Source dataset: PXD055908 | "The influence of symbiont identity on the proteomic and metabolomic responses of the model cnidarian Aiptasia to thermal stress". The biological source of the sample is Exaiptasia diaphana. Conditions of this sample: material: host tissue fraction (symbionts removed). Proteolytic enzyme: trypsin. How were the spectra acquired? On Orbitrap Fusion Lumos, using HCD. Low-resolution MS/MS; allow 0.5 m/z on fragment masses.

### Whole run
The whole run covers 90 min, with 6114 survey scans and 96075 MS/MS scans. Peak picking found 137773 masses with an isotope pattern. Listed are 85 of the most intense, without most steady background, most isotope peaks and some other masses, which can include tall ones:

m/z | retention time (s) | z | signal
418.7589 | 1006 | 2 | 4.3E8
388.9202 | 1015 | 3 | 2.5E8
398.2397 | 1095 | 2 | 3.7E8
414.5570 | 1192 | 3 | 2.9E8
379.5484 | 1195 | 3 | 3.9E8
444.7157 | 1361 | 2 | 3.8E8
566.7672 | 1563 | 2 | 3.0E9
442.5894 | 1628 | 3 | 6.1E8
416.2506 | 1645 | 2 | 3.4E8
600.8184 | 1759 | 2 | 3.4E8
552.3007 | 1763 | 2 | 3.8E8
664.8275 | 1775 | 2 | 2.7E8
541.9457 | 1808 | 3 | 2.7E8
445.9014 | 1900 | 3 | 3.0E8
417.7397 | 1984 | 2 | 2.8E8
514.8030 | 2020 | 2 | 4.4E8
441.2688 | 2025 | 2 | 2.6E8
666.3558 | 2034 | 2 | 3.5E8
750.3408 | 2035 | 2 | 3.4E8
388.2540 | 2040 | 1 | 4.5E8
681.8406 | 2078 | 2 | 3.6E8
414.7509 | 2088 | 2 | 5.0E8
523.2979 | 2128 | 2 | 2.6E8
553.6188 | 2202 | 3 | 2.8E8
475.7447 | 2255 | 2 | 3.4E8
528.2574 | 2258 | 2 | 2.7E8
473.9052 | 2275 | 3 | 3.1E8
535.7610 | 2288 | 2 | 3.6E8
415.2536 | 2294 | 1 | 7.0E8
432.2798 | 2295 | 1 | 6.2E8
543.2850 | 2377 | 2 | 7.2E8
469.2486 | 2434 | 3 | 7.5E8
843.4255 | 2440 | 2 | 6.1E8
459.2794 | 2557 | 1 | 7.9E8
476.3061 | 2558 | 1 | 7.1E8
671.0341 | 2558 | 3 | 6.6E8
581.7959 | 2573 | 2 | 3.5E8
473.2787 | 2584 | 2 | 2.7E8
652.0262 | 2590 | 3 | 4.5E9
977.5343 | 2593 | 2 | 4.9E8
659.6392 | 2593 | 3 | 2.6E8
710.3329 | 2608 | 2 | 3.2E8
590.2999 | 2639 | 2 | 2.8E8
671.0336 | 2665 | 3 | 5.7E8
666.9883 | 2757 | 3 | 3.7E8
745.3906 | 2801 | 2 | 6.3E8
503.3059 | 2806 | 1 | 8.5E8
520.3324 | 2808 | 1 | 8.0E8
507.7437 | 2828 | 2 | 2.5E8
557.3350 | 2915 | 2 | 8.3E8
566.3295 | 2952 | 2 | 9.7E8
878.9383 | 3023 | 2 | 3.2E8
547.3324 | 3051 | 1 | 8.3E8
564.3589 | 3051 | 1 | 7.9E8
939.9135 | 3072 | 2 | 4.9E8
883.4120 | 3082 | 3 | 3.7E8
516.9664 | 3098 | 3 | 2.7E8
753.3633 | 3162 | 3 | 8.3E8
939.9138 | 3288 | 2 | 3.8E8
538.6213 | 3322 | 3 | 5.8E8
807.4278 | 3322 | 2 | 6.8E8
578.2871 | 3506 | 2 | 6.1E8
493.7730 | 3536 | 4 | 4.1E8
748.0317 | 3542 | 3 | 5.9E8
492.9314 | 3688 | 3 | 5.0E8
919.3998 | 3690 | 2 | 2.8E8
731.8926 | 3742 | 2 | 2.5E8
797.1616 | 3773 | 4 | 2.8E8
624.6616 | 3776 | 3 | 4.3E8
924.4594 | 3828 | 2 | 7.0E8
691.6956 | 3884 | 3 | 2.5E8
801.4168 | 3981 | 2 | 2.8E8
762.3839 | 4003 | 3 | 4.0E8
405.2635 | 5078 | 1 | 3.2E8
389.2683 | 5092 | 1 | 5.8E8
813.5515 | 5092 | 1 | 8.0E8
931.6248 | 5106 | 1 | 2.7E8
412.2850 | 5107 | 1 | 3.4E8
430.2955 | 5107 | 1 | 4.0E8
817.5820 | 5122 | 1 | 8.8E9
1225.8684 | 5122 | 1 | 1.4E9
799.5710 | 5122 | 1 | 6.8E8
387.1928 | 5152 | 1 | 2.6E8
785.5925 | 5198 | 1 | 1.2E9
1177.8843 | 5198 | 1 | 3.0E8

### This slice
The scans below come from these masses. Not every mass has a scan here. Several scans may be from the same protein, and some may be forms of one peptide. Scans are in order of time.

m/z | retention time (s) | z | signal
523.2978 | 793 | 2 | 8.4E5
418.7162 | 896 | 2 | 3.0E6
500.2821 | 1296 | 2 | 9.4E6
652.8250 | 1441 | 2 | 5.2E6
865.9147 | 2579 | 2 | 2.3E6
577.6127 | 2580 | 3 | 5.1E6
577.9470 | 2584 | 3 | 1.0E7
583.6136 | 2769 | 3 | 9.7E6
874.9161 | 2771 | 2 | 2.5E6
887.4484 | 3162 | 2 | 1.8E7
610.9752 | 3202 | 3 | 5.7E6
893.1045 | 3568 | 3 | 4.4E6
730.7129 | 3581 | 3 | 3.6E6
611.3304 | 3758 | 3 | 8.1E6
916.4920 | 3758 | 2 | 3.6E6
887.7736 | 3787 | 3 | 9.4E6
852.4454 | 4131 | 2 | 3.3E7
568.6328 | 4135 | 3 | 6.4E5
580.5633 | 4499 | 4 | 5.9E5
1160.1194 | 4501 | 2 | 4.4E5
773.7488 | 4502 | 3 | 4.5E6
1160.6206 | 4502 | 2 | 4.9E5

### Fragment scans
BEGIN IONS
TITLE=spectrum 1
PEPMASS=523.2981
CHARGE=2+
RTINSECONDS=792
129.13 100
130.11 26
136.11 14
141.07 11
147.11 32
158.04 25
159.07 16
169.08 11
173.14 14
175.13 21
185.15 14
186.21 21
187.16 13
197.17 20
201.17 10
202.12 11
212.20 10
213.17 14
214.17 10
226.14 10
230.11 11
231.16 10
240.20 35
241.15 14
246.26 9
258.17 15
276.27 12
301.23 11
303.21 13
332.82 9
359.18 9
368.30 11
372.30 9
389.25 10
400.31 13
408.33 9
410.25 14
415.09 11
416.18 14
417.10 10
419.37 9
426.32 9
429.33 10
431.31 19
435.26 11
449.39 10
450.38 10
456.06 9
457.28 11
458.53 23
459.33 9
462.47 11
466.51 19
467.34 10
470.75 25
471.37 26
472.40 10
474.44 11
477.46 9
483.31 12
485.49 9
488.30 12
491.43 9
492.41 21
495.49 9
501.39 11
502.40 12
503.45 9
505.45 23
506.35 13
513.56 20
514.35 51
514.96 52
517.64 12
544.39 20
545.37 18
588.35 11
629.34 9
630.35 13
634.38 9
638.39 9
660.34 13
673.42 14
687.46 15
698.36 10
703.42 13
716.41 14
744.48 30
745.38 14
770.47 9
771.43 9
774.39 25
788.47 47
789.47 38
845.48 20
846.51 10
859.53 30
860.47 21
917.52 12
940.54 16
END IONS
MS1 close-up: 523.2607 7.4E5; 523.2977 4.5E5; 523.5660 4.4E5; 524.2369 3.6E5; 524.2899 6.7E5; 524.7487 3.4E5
Fragment annotation: 147.11: y1 +K, 276.27: y2 +E, 389.25: y3 +L, 502.40: y4 +L, 630.35: y5 +Q, 687.46: y6 +G, 788.47: y7 +T, 258.17: b2 +EK, 359.18: b3 +T, 416.18: b4 +G, 544.39: b5 +Q, 770.47: b7 +LL, 129.13: y1-H2O, 240.20: b2-H2O, 230.11: a2, 514.35: parent-H2O++
Assignment: EKTGQLLEK
Estimated confidence: almost certain, 99%
Protein: Tr-type G domain-containing protein (A0A913XE96)

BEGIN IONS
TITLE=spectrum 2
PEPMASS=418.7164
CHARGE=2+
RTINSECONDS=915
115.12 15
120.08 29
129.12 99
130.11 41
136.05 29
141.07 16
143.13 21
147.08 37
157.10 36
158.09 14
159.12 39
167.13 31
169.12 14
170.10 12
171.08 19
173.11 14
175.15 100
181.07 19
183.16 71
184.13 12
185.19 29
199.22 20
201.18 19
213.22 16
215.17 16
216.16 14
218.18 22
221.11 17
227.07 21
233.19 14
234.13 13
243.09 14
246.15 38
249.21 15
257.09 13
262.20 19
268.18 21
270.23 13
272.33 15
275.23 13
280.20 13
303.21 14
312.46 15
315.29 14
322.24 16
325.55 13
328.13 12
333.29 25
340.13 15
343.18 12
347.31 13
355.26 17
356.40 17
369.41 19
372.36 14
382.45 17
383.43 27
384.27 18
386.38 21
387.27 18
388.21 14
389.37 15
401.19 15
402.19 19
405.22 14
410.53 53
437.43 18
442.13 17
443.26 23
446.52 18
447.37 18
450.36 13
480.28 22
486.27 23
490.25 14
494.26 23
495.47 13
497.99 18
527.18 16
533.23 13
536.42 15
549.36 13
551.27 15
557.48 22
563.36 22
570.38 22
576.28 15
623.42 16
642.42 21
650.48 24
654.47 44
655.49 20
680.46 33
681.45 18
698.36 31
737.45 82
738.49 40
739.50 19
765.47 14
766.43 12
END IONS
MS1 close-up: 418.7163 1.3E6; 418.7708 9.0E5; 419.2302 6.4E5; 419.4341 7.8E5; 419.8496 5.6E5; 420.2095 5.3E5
Fragment annotation: 175.15: y1 +R, 494.26: y4 +GYV, 623.42: y5 +E, 680.46: y6 +G, 737.45: y7 +G, 157.10: b2 +VG, 343.18: b4 +GE, 563.36: b6 +GY, 129.12: a2, 136.05: Y immonium, 681.45: y6 M+1, 738.49: y7 M+1
Assignment: VGGEGYVR
Estimated confidence: highly likely, 85%
Protein: Tr-type G domain-containing protein (A0A913XE96)

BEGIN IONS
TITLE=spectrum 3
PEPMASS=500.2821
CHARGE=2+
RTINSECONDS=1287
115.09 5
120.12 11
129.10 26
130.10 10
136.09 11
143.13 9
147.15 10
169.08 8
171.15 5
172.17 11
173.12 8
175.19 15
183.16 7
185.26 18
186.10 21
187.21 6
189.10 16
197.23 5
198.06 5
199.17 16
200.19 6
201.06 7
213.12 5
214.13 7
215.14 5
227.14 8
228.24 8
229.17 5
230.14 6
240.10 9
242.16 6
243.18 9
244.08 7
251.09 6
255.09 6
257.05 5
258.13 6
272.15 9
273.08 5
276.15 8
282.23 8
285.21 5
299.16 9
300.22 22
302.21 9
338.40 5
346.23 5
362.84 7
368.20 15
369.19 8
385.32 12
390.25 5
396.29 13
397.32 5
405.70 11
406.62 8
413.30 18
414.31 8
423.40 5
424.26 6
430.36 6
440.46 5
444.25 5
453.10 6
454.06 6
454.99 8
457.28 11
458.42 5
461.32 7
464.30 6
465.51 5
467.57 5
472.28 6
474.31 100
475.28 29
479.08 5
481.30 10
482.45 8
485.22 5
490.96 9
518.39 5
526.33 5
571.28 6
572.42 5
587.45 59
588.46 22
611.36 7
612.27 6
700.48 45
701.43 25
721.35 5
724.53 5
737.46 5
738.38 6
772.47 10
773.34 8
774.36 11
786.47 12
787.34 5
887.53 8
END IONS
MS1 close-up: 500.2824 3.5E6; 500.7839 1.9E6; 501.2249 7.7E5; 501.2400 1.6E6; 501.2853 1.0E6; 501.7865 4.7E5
Fragment annotation: 175.19: y1 +R, 276.15: y2 +T, 474.31: y4 +PT, 587.45: y5 +I, 700.48: y6 +I, 115.09: b2 +GG, 172.17: b3 +G, 300.22: b4 +Q, 413.30: b5 +I, 526.33: b6 +I, 724.53: b8 +PT, 457.28: y4-NH3, 282.23: b4-H2O, 396.29: b5-NH3, 272.15: a4, 385.32: a5, 475.28: y4 M+1, 588.46: y5 M+1, 701.43: y6 M+1
Assignment: GGGQIIPTTR
Estimated confidence: highly likely, 90%
Protein: Tr-type G domain-containing protein (A0A913XE96)

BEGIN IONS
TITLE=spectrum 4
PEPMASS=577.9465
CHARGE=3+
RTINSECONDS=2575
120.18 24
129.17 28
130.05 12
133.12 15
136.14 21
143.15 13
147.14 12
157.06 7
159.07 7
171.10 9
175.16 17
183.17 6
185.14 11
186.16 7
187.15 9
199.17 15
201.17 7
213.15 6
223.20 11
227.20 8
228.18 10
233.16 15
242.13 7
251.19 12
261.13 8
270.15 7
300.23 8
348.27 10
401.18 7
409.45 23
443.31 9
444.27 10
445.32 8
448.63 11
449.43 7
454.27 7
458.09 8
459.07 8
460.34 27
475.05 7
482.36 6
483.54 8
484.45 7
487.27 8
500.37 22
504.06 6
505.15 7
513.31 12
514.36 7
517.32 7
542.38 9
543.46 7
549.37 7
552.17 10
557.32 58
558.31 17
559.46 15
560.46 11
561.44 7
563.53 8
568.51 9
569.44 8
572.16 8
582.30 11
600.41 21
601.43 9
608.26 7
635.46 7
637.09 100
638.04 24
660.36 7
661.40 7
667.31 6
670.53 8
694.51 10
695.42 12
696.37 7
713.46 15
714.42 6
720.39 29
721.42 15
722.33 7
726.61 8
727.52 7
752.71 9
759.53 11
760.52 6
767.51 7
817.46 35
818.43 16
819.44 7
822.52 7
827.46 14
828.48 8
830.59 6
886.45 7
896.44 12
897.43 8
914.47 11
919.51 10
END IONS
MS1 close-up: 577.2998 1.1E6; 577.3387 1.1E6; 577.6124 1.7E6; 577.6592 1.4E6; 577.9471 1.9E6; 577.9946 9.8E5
Fragment annotation: 175.16: y1 +R, 443.31: y5, 500.37: y6 +G, 557.32: y7 +G, 720.39: y8 +Y, 817.46: y9 +P, 409.45: y9++, 251.19: b2 +HI, 513.31: b4 +DF, 600.41: b5 +S, 713.46: b6 +L, 827.46: b7 +N, 914.47: b8 +S, 233.16: b2-H2O, 582.30: b5-H2O, 695.42: b6-H2O, 896.44: b8-H2O, 223.20: a2, 120.18: F immonium, 136.14: Y immonium, 558.31: y7 M+1, 601.43: b5 M+1, 714.42: b6 M+1, 721.42: y8 M+1, 818.43: y9 M+1, 828.48: b7 M+1, 897.43: b8-H2O M+1
Assignment: HIDFSLNSPYGGGGPGR via the M+1 peak
Estimated confidence: almost certain, 99%
Protein: Small ribosomal subunit protein uS4 (A0A913XBH0)

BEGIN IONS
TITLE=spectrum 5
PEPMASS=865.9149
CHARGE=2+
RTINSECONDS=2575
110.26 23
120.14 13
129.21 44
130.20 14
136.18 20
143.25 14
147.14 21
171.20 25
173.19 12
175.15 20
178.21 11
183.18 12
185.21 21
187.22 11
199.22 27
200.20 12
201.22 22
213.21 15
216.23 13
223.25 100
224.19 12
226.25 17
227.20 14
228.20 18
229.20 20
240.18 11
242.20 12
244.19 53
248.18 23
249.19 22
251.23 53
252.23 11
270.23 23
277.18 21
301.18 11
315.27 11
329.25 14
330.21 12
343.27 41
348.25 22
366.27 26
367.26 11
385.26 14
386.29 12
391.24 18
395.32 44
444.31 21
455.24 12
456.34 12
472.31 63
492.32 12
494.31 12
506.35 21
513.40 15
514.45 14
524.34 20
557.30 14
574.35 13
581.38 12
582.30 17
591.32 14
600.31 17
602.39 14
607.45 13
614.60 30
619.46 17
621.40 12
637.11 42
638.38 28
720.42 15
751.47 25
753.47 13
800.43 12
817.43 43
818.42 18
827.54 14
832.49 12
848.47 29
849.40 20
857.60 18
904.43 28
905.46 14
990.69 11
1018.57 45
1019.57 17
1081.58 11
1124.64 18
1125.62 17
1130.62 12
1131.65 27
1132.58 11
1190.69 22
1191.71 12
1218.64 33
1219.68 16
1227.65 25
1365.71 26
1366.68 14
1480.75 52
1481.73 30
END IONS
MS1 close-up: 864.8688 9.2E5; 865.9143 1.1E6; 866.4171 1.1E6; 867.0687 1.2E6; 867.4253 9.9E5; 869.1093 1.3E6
Fragment annotation: 175.15: y1 +R, 329.25: y3 +PG, 386.29: y4 +G, 557.30: y7 +GGG, 720.42: y8 +Y, 817.43: y9 +P, 904.43: y10 +S, 1018.57: y11 +N, 1131.65: y12 +L, 1218.64: y13 +S, 1365.71: y14 +F, 1480.75: y15 +D, 251.23: b2 +HI, 366.27: b3 +D, 513.40: b4 +F, 600.31: b5 +S, 827.54: b7 +LN, 800.43: y9-NH3, 348.25: b3-H2O, 582.30: b5-H2O, 223.25: a2, 120.14: F immonium, 136.18: Y immonium, 818.42: y9 M+1, 905.46: y10 M+1, 1019.57: y11 M+1, 1132.58: y12 M+1, 1219.68: y13 M+1, 1366.68: y14 M+1
Assignment: HIDFSLNSPYGGGGPGR
Estimated confidence: almost certain, 99%
Protein: Small ribosomal subunit protein uS4 (A0A913XBH0)

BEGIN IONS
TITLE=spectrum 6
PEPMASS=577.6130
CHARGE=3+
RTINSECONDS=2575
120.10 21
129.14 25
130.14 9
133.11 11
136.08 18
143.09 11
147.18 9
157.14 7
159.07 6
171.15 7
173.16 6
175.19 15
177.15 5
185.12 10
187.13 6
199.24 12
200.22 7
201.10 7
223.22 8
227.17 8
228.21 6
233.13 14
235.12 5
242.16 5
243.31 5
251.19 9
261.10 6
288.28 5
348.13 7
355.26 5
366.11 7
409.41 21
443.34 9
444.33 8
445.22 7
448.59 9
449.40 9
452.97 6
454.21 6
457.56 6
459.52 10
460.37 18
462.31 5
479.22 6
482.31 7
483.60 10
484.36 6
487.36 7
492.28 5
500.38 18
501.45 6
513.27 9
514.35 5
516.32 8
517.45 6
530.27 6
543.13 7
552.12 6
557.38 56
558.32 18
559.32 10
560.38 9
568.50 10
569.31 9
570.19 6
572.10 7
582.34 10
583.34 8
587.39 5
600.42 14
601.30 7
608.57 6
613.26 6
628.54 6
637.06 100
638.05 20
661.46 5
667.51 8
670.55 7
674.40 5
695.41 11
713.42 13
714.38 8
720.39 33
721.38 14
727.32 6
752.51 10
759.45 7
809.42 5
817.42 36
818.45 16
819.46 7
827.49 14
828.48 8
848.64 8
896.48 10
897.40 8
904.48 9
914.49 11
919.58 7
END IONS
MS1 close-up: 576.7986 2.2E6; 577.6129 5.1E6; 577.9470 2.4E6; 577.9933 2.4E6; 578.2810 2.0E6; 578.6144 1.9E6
Same neutral mass as scan 5, at another charge and at about the same time. Recurring here: scan 5's b4, b5, b7, y1, y7, y8, y9 and y10.
Fragment annotation: 175.19: y1 +R, 443.34: y5, 500.38: y6 +G, 557.38: y7 +G, 720.39: y8 +Y, 817.42: y9 +P, 409.41: y9++, 904.48: y10 +S, 452.97: y10++, 251.19: b2 +HI, 513.27: b4 +DF, 600.42: b5 +S, 713.42: b6 +L, 827.49: b7 +N, 914.49: b8 +S, 157.14: y1-H2O, 482.31: y6-H2O, 582.34: b5-H2O, 695.41: b6-H2O, 809.42: b7-H2O, 896.48: b8-H2O, 223.22: a2, 120.10: F immonium, 136.08: Y immonium, 501.45: y6 M+1, 558.32: y7 M+1, 601.30: b5 M+1, 721.38: y8 M+1, 818.45: y9 M+1, 828.48: b7 M+1
Assignment: HIDFSLNSPYGGGGPGR
Estimated confidence: almost certain, 99%
Protein: Small ribosomal subunit protein uS4 (A0A913XBH0)

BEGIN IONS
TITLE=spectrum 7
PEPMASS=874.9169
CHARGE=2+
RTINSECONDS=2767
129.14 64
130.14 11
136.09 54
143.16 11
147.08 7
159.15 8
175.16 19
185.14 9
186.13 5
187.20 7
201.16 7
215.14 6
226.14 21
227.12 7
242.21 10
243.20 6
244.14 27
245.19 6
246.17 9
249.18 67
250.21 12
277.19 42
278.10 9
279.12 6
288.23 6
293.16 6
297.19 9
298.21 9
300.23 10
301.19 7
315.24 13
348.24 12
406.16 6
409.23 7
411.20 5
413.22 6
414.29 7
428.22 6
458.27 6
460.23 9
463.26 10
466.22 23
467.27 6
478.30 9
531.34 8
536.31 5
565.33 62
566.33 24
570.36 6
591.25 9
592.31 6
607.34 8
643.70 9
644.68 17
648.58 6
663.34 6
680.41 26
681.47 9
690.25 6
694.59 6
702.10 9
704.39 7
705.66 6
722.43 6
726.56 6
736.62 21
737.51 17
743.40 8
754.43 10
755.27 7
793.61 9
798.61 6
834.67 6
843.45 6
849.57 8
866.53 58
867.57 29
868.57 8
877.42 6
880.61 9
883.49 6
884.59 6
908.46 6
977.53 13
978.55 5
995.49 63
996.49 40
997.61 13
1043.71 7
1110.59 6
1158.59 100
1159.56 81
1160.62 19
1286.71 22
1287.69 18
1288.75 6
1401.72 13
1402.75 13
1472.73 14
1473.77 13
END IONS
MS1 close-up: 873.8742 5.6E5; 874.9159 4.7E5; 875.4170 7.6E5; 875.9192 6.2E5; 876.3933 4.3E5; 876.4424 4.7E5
Fragment annotation: 175.16: y1 +R, 246.17: y2 +A, 409.23: y3 +Y, 466.22: y4 +G, 565.33: y5 +V, 680.41: y6 +D, 995.49: y8 +EW, 1158.59: y9 +Y, 1286.71: y10 +K, 1401.72: y11 +D, 1472.73: y12 +A, 793.61: y13++ +L, 277.19: b2 +YL, 348.24: b3 +A, 463.26: b4 +D, 591.25: b5 +K, 754.43: b6 +Y, 883.49: b7 +E, 663.34: y6-NH3, 977.53: y8-H2O, 249.18: a2, 726.56: a6, 159.15: W immonium, 467.27: y4 M+1, 566.33: y5 M+1, 681.47: y6 M+1, 996.49: y8 M+1, 1159.56: y9 M+1, 1287.69: y10 M+1, 1402.75: y11 M+1, 1473.77: y12 M+1
Assignment: YLADKYEWDVGYAR
Estimated confidence: almost certain, 99%
Protein: Tr-type G domain-containing protein (A0A913XE96)

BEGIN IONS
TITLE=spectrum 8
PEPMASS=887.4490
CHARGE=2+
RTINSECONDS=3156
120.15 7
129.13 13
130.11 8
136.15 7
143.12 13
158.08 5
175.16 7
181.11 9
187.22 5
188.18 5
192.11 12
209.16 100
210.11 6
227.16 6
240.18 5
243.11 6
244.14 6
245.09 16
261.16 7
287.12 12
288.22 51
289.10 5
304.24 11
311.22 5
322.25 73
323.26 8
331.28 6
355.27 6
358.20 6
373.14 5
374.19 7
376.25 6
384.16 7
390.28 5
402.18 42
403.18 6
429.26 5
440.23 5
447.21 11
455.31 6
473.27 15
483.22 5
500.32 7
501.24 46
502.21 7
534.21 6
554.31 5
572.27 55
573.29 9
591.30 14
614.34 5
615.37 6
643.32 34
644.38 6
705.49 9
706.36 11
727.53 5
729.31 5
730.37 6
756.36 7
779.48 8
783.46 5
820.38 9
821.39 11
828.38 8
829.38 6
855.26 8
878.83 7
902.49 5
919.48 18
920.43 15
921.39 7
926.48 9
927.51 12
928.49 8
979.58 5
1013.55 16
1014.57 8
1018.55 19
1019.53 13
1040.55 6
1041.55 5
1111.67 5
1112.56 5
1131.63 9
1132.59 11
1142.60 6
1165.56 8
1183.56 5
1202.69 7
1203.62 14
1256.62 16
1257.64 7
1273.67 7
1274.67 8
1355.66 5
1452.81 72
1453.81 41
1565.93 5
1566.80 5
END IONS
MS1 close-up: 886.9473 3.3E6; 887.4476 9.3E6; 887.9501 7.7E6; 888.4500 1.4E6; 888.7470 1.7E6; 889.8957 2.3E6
Fragment annotation: 175.16: y1 +R, 288.22: y2 +L, 779.48: y7, 926.48: y8 +F, 1013.55: y9 +S, 1142.60: y10 +E, 572.27: y10++, 1256.62: y11 +N, 1355.66: y12 +V, 1452.81: y13 +P, 1565.93: y14 +L, 783.46: y14++, 209.16: b2 +AH, 322.25: b3 +L, 158.08: y1-NH3, 705.49: y6-NH3, 192.11: b2-NH3, 304.24: b3-H2O, 500.32: b5-H2O, 614.34: b6-H2O, 615.37: b6-NH3, 181.11: a2, 120.15: F immonium, 1014.57: y9 M+1, 1257.64: y11 M+1, 1453.81: y13 M+1, 1566.80: y14 M+1
Assignment: AHLPVNESFGFTADLR
Estimated confidence: almost certain, 99%
Protein: Tr-type G domain-containing protein (A0A913XE96)

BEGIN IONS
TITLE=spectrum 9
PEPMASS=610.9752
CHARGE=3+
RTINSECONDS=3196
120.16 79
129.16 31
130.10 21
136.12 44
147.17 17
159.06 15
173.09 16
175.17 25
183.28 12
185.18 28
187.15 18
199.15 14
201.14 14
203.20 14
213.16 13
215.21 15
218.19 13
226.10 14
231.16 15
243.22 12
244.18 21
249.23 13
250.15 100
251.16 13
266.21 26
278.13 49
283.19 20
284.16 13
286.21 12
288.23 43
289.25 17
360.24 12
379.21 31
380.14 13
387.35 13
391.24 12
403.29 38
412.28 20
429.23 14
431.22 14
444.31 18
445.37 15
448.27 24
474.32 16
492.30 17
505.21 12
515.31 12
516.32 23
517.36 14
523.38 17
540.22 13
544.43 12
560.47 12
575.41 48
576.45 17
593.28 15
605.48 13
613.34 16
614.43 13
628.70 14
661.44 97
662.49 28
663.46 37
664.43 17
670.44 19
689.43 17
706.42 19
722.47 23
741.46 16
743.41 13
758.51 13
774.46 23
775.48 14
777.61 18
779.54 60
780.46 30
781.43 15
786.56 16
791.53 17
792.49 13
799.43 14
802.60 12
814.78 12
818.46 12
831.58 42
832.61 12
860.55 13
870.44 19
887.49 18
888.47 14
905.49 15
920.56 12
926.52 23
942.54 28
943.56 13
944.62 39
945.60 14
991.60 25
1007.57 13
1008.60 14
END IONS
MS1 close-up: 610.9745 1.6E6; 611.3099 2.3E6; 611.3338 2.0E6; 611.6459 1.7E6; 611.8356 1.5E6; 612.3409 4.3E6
Relative to scan 8, this peptide measures about 57.02 Da heavier. Shared peaks include that scan's y1, y2, y7 and y8. Shifted by that mass: scan 8's b2 to 266.21, b3 to 379.21.
Fragment annotation: 175.17: y1 +R, 288.23: y2 +L, 403.29: y3 +D, 474.32: y4 +A, 722.47: y6 +FT, 779.54: y7 +G, 926.52: y8 +F, 129.16: b1 +[+57.0215]-A, 266.21: b2 +H, 379.21: b3 +L, 689.43: b6 +PVN, 818.46: b7 +E, 905.49: b8 +S, 661.44: a6, 575.41: y5 or b5, 120.16: F immonium, 780.46: y7 M+1
Assignment: [+57.0215]-AHLPVNESFGFTADLR
Estimated confidence: about even, 55%
Not ruled out: AH[+57.0215]LPVNESFGFTADLR - less likely, 35%
Protein: Tr-type G domain-containing protein (A0A913XE96)

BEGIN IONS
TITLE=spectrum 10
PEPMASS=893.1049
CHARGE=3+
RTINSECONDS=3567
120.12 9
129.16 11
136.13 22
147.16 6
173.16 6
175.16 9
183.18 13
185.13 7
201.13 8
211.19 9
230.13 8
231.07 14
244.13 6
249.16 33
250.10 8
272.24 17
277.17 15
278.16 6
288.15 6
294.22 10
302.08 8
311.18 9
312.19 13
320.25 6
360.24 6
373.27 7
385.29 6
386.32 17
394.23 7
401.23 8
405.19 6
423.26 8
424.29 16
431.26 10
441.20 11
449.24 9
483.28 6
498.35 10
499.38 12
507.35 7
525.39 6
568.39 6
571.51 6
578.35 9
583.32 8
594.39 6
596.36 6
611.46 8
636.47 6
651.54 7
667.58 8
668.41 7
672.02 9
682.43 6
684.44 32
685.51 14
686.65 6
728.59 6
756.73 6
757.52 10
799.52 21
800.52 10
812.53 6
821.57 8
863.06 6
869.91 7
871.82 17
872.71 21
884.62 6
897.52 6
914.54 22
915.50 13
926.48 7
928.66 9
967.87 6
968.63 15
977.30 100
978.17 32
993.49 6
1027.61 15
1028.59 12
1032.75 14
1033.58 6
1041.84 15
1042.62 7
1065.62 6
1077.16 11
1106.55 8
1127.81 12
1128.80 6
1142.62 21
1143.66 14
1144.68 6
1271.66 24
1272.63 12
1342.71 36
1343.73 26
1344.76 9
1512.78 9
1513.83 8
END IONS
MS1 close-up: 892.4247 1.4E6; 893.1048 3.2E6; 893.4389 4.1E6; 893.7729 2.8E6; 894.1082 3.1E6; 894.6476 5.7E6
Fragment annotation: 175.16: y1 +R, 272.24: y2 +P, 386.32: y3 +N, 499.38: y4 +I, 684.44: y6 +GK, 799.52: y7 +D, 914.54: y8 +D, 1027.61: y9 +I, 1142.62: y10 +D, 1271.66: y11 +E, 636.47: y11++, 1342.71: y12 +A, 672.02: y12++, 728.59: y13++ +I, 1512.78: y14 +G, 821.57: y15++ +E, 928.66: y17++ +LT, 977.30: y18++ +P, 1041.84: y19++ +E, 1077.16: y20++ +A, 1127.81: y21++ +T, 277.17: b2 +LY, 424.29: b3 +M[+15.9949], 525.39: b4 +T, 596.36: b5 +A, 897.52: y8-NH3, 812.53: y15-H2O++, 863.06: y16-H2O++, 1032.75: y19-H2O++, 507.35: b4-H2O, 578.35: b5-H2O, 249.16: a2, 136.13: Y immonium, 685.51: y6 M+1, 800.52: y7 M+1, 915.50: y8 M+1, 1028.59: y9 M+1, 1143.66: y10 M+1, 1272.63: y11 M+1, 1343.73: y12 M+1, 1513.83: y14 M+1
Assignment: LYM[+15.9949]TAEPLTEGIAEDIDDGKINPR
Estimated confidence: almost certain, 99%
Protein: Tr-type G domain-containing protein (A0A913XE96)

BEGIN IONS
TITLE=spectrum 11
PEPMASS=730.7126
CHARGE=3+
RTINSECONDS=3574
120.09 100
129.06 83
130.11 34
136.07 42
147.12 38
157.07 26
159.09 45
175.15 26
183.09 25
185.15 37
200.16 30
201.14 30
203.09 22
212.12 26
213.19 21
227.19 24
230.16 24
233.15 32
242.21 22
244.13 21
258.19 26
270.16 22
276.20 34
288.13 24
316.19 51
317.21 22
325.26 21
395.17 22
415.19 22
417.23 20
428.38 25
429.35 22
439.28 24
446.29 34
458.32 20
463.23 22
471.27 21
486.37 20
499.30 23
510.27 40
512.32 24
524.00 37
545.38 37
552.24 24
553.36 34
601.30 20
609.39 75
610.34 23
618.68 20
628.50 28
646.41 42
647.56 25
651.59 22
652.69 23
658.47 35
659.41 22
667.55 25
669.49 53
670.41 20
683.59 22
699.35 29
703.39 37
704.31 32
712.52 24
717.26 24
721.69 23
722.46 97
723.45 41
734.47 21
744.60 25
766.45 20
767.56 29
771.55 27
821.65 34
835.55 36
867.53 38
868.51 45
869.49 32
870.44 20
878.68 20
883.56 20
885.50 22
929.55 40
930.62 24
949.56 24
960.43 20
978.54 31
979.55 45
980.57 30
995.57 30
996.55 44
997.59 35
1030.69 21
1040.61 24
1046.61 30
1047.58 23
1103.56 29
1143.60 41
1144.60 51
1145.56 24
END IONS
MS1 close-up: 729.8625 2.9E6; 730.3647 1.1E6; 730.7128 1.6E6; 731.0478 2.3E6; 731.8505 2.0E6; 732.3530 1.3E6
Fragment annotation: 147.12: y1 +K, 395.17: y3 +M[+15.9949]T, 510.27: y4 +D, 609.39: y5 +V, 722.46: y6 +L, 835.55: y7 +L, 949.56: y8 +N, 1046.61: y9 +P, 524.00: y9++, 1103.56: y10 +G, 552.24: y10++, 744.60: y14++, 242.21: b2 +KI, 428.38: b3 +W, 499.30: b4 +A, 646.41: b5 +F, 703.39: b6 +G, 929.55: b8 +PE, 1144.60: b11 +GTG, 230.16: y2-H2O, 120.09: F immonium, 159.09: W immonium, 610.34: y5 M+1, 723.45: y6 M+1, 930.62: b8 M+1, 1047.58: y9 M+1, 1145.56: b11 M+1
Assignment: KIWAFGPEGTGPNLLVDM[+15.9949]TK
Estimated confidence: almost certain, 99%
Protein: Tr-type G domain-containing protein (A0A913XE96)

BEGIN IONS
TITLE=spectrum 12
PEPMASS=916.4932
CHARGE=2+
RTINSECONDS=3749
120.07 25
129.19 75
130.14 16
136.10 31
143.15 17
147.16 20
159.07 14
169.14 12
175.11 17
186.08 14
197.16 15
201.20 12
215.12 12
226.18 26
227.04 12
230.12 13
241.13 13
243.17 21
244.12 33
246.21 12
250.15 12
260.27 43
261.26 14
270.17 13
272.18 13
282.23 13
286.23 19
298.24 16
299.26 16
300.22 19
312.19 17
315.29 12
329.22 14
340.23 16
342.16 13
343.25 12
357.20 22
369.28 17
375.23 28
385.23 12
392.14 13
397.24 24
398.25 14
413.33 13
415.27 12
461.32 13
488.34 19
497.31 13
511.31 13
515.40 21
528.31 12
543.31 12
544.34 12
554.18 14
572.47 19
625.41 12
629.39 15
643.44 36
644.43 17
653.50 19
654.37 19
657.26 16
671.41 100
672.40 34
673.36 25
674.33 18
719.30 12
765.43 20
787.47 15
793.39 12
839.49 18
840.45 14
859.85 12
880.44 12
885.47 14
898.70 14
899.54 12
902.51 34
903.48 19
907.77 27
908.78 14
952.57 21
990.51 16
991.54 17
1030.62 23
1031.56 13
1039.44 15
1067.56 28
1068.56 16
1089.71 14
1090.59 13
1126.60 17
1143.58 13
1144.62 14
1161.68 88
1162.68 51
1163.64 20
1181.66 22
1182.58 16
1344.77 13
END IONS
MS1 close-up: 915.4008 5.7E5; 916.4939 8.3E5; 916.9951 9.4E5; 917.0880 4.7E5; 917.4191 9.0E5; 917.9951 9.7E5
Fragment annotation: 260.27: y2 +KL, 375.23: y3 +D, 488.34: y4 +L, 765.43: y6 +NY, 880.44: y7 +D, 1161.68: y10 +PAL, 186.08: b2 +KG, 299.26: b3 +L, 515.40: b5 +SE, 671.41: b7 +GV, 839.49: b9 +PA, 952.57: b10 +L, 1067.56: b11 +D, 1181.66: b12 +N, 1344.77: b13 +Y, 243.17: y2-NH3, 1144.62: y10-NH3, 169.14: b2-NH3, 282.23: b3-NH3, 369.28: b4-NH3, 497.31: b5-H2O, 653.50: b7-H2O, 654.37: b7-NH3, 544.34: a6, 643.44: a7, 572.47: b6 or y10-H2O++, 907.77: parent-H2O++, 136.10: Y immonium, 672.40: b7 M+1, 1068.56: b11 M+1, 1162.68: y10 M+1, 1182.58: b12 M+1
Assignment: KGLSEGVPALDNYLDKL
Estimated confidence: almost certain, 99%
Protein: Tr-type G domain-containing protein (A0A913XE96)

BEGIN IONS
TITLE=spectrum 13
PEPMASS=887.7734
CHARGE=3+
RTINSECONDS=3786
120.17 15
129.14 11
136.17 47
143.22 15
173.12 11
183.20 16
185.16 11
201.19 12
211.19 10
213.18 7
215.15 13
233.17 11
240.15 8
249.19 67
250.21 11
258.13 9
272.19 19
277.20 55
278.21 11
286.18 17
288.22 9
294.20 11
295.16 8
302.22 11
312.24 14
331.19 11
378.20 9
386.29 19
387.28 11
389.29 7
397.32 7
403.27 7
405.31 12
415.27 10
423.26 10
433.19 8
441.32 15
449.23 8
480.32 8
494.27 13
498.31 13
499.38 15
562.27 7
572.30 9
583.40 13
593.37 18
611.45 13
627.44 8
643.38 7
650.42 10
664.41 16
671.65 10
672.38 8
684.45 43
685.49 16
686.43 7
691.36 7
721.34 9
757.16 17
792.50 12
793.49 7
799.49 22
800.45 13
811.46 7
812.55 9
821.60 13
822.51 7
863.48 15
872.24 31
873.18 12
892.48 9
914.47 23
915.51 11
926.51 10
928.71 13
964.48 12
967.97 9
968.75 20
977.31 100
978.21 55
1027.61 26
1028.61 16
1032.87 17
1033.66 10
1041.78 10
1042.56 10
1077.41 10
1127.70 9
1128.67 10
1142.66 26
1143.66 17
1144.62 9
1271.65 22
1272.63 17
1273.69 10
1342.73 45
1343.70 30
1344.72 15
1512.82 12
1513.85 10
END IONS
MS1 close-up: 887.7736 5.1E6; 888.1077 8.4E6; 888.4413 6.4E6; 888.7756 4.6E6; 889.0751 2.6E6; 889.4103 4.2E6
Compared with scan 10, the neutral mass is about 15.99 Da lighter. The peaks in common include scan 10's y12, y14, y15++, y17++, y18++, y19++, y20++ and y21++.
Fragment annotation: 272.19: y2 +PR, 386.29: y3 +N, 499.38: y4 +I, 627.44: y5 +K, 684.45: y6 +G, 799.49: y7 +D, 914.47: y8 +D, 1027.61: y9 +I, 1142.66: y10 +D, 1271.65: y11 +E, 1342.73: y12 +A, 1512.82: y14 +GI, 757.16: y14++, 821.60: y15++ +E, 872.24: y16++ +T, 928.71: y17++ +L, 977.31: y18++ +P, 1041.78: y19++ +E, 1077.41: y20++ +A, 1127.70: y21++ +T, 277.20: b2 +LY, 562.27: b5-H2O, 691.36: b6-H2O, 249.19: a2, 136.17: Y immonium, 685.49: y6 M+1, 800.45: y7 M+1, 915.51: y8 M+1, 1028.61: y9 M+1, 1143.66: y10 M+1, 1272.63: y11 M+1, 1343.70: y12 M+1, 1513.85: y14 M+1
Assignment: LYMTAEPLTEGIAEDIDDGKINPR
Estimated confidence: almost certain, 99%
Protein: Tr-type G domain-containing protein (A0A913XE96)

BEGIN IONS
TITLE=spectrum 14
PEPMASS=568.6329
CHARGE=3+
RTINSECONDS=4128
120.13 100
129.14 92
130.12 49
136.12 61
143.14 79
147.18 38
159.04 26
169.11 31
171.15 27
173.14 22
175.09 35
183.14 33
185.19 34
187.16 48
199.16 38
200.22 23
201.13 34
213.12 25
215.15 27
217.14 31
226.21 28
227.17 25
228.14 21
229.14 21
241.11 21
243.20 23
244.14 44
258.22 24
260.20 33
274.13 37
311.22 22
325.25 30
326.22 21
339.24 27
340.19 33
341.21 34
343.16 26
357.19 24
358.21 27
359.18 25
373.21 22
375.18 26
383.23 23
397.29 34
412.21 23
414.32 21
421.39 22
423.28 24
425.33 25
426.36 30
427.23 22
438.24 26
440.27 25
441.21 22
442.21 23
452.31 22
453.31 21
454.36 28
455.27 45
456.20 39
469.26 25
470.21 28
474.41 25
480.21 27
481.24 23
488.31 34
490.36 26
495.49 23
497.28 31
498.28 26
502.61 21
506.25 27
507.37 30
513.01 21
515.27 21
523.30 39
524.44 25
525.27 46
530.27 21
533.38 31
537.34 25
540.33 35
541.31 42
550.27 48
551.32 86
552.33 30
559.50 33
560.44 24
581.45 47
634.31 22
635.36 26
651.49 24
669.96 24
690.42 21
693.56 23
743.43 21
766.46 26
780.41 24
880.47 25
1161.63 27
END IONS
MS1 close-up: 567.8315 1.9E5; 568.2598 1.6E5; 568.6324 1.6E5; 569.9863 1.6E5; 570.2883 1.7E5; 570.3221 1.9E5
Against scan 12, the neutral mass is about 128.09 Da lighter. Recurring here: scan 12's y2, y3, y4, y7 and y10. Shifted by that mass: scan 12's b3 to 171.15 (b2 here).
Fragment annotation: 260.20: y2 +KL, 375.18: y3 +D, 488.31: y4 +L, 651.49: y5 +Y, 880.47: y7 +DN, 497.28: y8++ +L, 1161.63: y10 +PA, 581.45: y10++, 171.15: b2 +GL, 258.22: b3 +S, 243.20: y2-NH3, 357.19: y3-H2O, 358.21: y3-NH3, 634.31: y5-NH3, 143.14: a2, 470.21: b10++ or y4-H2O, 136.12: Y immonium
Assignment: GLSEGVPALDNYLDKL
Estimated confidence: almost certain, 99%
Protein: Tr-type G domain-containing protein (A0A913XE96)

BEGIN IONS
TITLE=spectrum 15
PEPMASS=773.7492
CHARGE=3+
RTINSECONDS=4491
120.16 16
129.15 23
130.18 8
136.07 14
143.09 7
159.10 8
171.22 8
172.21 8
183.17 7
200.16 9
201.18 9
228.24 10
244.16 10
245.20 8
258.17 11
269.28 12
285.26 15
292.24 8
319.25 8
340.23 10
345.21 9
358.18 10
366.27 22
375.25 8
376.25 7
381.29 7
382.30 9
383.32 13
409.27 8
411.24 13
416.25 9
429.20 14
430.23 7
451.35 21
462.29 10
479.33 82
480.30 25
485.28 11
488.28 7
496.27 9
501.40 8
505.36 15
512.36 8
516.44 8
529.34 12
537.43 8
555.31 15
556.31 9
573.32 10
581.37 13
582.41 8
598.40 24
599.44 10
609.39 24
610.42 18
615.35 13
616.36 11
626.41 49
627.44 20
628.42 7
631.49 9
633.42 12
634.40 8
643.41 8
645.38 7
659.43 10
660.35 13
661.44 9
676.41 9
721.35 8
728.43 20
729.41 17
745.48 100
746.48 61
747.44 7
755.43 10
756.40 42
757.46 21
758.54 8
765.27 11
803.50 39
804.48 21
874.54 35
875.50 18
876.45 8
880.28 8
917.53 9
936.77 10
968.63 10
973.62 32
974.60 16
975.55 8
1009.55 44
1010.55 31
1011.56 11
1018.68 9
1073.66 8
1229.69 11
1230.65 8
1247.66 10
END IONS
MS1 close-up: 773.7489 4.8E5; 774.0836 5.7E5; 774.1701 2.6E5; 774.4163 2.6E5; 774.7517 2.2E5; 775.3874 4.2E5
Fragment annotation: 319.25: y3 +ATK, 505.36: y4 +W, 633.42: y5 +Q, 746.48: y6 +L, 803.50: y7 +G, 874.54: y8 +A, 973.62: y9 +V, 880.28: y16++, 936.77: y17++ +L, 285.26: b3 +GVQ, 143.09: b3++, 917.53: b8, 1247.66: b11 +KDS, 488.28: y4-NH3, 728.43: y6-H2O, 1229.69: b11-H2O, 129.15: a2 or y1-H2O, 615.35: y5-H2O or b11-H2O++, 136.07: Y immonium, 159.10: W immonium, 747.44: y6 M+1, 875.50: y8 M+1, 974.60: y9 M+1
Assignment: GVQYLNEIKDSVVAGLQWATK
Estimated confidence: almost certain, 99%
Protein: Tr-type G domain-containing protein (A0A913XE96)

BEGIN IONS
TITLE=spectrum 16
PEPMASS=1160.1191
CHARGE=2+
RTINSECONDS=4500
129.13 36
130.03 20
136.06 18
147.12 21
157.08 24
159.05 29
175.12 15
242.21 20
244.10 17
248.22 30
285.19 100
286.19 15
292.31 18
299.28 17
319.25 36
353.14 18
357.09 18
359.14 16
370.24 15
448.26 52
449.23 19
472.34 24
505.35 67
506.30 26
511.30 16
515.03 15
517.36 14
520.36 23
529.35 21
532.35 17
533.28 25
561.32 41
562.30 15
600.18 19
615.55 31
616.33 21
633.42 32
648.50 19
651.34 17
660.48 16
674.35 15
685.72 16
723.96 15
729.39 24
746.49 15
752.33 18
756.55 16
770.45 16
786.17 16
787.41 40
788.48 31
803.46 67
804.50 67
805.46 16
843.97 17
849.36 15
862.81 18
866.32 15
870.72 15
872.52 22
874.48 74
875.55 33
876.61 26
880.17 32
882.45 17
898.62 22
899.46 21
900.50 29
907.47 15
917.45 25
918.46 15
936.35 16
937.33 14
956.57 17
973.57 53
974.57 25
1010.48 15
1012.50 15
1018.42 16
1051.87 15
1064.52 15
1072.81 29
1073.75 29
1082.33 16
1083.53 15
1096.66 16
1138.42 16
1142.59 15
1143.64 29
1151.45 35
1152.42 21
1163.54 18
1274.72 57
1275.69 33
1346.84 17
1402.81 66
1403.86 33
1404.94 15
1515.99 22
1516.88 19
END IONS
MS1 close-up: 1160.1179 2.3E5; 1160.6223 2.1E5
Same neutral mass as scan 15, at another charge and at about the same time. Recurring here: that scan's y3, y4, y5, y6, y7, y8, y9 and y16++.
Fragment annotation: 147.12: y1 +K, 248.22: y2 +T, 319.25: y3 +A, 505.35: y4 +W, 633.42: y5 +Q, 746.49: y6 +L, 803.46: y7 +G, 874.48: y8 +A, 973.57: y9 +V, 1274.72: y12 +DSV, 1402.81: y13 +K, 1515.99: y14 +I, 880.17: y16++ +NE, 1082.33: y19++ +QYL, 157.08: b2 +GV, 285.19: b3 +Q, 448.26: b4 +Y, 561.32: b5 +L, 804.50: b7 +NE, 917.45: b8 +I, 1346.84: b12, 729.39: y6-NH3, 956.57: y9-NH3, 900.50: b8-NH3, 1142.59: b10-H2O, 1143.64: b10-NH3, 129.13: a2, 533.28: a5, 787.41: b7-NH3 or b15++, 1151.45: parent-H2O++, 136.06: Y immonium, 159.05: W immonium, 449.23: b4 M+1, 506.30: y4 M+1, 562.30: b5 M+1, 805.46: b7 M+1, 875.55: y8 M+1, 918.46: b8 M+1, 974.57: y9 M+1, 1275.69: y12 M+1, 1403.86: y13 M+1
Assignment: GVQYLNEIKDSVVAGLQWATK
Estimated confidence: almost certain, 99%
Protein: Tr-type G domain-containing protein (A0A913XE96)

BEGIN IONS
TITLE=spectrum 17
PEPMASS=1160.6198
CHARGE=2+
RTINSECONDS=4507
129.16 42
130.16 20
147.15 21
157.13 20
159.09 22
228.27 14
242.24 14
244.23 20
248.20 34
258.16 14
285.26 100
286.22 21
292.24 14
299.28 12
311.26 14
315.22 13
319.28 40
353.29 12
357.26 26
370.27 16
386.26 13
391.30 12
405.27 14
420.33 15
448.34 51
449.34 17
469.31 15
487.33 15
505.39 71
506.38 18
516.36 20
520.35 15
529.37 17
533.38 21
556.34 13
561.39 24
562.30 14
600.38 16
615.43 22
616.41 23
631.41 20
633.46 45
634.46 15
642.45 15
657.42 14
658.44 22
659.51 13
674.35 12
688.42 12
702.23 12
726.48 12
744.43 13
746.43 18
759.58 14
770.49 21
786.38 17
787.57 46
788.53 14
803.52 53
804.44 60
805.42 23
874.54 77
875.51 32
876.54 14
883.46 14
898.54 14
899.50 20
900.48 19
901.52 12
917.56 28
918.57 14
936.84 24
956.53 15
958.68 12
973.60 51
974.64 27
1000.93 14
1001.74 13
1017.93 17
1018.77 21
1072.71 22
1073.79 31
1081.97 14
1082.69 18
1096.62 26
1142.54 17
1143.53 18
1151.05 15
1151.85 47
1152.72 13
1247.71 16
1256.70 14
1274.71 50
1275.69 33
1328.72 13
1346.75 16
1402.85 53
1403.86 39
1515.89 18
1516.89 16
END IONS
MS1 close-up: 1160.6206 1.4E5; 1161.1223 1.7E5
Fragment annotation: 147.15: y1 +K, 248.20: y2 +T, 319.28: y3 +A, 505.39: y4 +W, 633.46: y5 +Q, 746.43: y6 +L, 803.52: y7 +G, 874.54: y8 +A, 973.60: y9 +V, 1072.71: y10 +V, 1274.71: y12 +DS, 1402.85: y13 +K, 1515.89: y14 +I, 936.84: y17++ +LNE, 157.13: b2 +GV, 285.26: b3 +Q, 448.34: b4 +Y, 561.39: b5 +L, 804.44: b7 +NE, 917.56: b8 +I, 1247.71: b11 +KDS, 1346.75: b12 +V, 487.33: y4-H2O, 615.43: y5-H2O, 616.41: y5-NH3, 1256.70: y12-H2O, 657.42: b6-H2O, 658.44: b6-NH3, 786.38: b7-H2O, 899.50: b8-H2O, 1328.72: b12-H2O, 129.16: a2, 420.33: a4, 533.38: a5, 787.57: b15++ or b7-NH3, 1151.05: parent-H2O++, 159.09: W immonium, 449.34: b4 M+1, 506.38: y4 M+1, 634.46: y5 M+1, 805.42: b7 M+1, 875.51: y8 M+1, 918.57: b8 M+1, 974.64: y9 M+1, 1275.69: y12 M+1, 1403.86: y13 M+1
Assignment: GVQYLNEIKDSVVAGLQWATK via the M+1 peak
Estimated confidence: almost certain, 99%
Protein: Tr-type G domain-containing protein (A0A913XE96)

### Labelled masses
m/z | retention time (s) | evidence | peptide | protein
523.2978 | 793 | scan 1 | EKTGQLLEK | Tr-type G domain-containing protein (A0A913XE96)
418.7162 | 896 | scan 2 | VGGEGYVR | Tr-type G domain-containing protein (A0A913XE96)
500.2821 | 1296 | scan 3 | GGGQIIPTTR | Tr-type G domain-containing protein (A0A913XE96)
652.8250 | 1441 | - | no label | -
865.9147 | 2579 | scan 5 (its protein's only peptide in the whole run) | HIDFSLNSPYGGGGPGR | Small ribosomal subunit protein uS4 (A0A913XBH0) (rests on one peptide)
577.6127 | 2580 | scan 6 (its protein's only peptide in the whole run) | HIDFSLNSPYGGGGPGR | Small ribosomal subunit protein uS4 (A0A913XBH0) (rests on one peptide)
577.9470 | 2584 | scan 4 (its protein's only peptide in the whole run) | HIDFSLNSPYGGGGPGR via the M+1 peak | Small ribosomal subunit protein uS4 (A0A913XBH0) (rests on one peptide)
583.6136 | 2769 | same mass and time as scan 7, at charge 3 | YLADKYEWDVGYAR | Tr-type G domain-containing protein (A0A913XE96)
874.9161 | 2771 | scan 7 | YLADKYEWDVGYAR | Tr-type G domain-containing protein (A0A913XE96)
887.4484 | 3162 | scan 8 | AHLPVNESFGFTADLR | Tr-type G domain-containing protein (A0A913XE96)
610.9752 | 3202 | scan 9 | [+57.0215]-AHLPVNESFGFTADLR (site uncertain) | Tr-type G domain-containing protein (A0A913XE96)
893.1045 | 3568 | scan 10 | LYM[+15.9949]TAEPLTEGIAEDIDDGKINPR | Tr-type G domain-containing protein (A0A913XE96)
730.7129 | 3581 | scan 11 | KIWAFGPEGTGPNLLVDM[+15.9949]TK | Tr-type G domain-containing protein (A0A913XE96)
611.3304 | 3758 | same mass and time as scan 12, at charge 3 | KGLSEGVPALDNYLDKL | Tr-type G domain-containing protein (A0A913XE96)
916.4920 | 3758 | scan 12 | KGLSEGVPALDNYLDKL | Tr-type G domain-containing protein (A0A913XE96)
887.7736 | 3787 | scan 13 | LYMTAEPLTEGIAEDIDDGKINPR | Tr-type G domain-containing protein (A0A913XE96)
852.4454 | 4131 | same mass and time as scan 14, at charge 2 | GLSEGVPALDNYLDKL | Tr-type G domain-containing protein (A0A913XE96)
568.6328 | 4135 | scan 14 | GLSEGVPALDNYLDKL | Tr-type G domain-containing protein (A0A913XE96)
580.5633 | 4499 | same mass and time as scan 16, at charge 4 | GVQYLNEIKDSVVAGLQWATK | Tr-type G domain-containing protein (A0A913XE96)
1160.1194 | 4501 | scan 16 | GVQYLNEIKDSVVAGLQWATK | Tr-type G domain-containing protein (A0A913XE96)
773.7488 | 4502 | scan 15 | GVQYLNEIKDSVVAGLQWATK | Tr-type G domain-containing protein (A0A913XE96)
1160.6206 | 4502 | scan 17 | GVQYLNEIKDSVVAGLQWATK via the M+1 peak | Tr-type G domain-containing protein (A0A913XE96)

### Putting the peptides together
- Scans 1, 2, 3, 7, 8, 9, 10, 11, 12, 13, 14, 15, 16 and 17: 10 peptides of Tr-type G domain-containing protein (A0A913XE96). These scans cover residues 263-270, 293-301, 585-608, 617-671, 700-709, 769-784 and 819-835 of its 835 residues.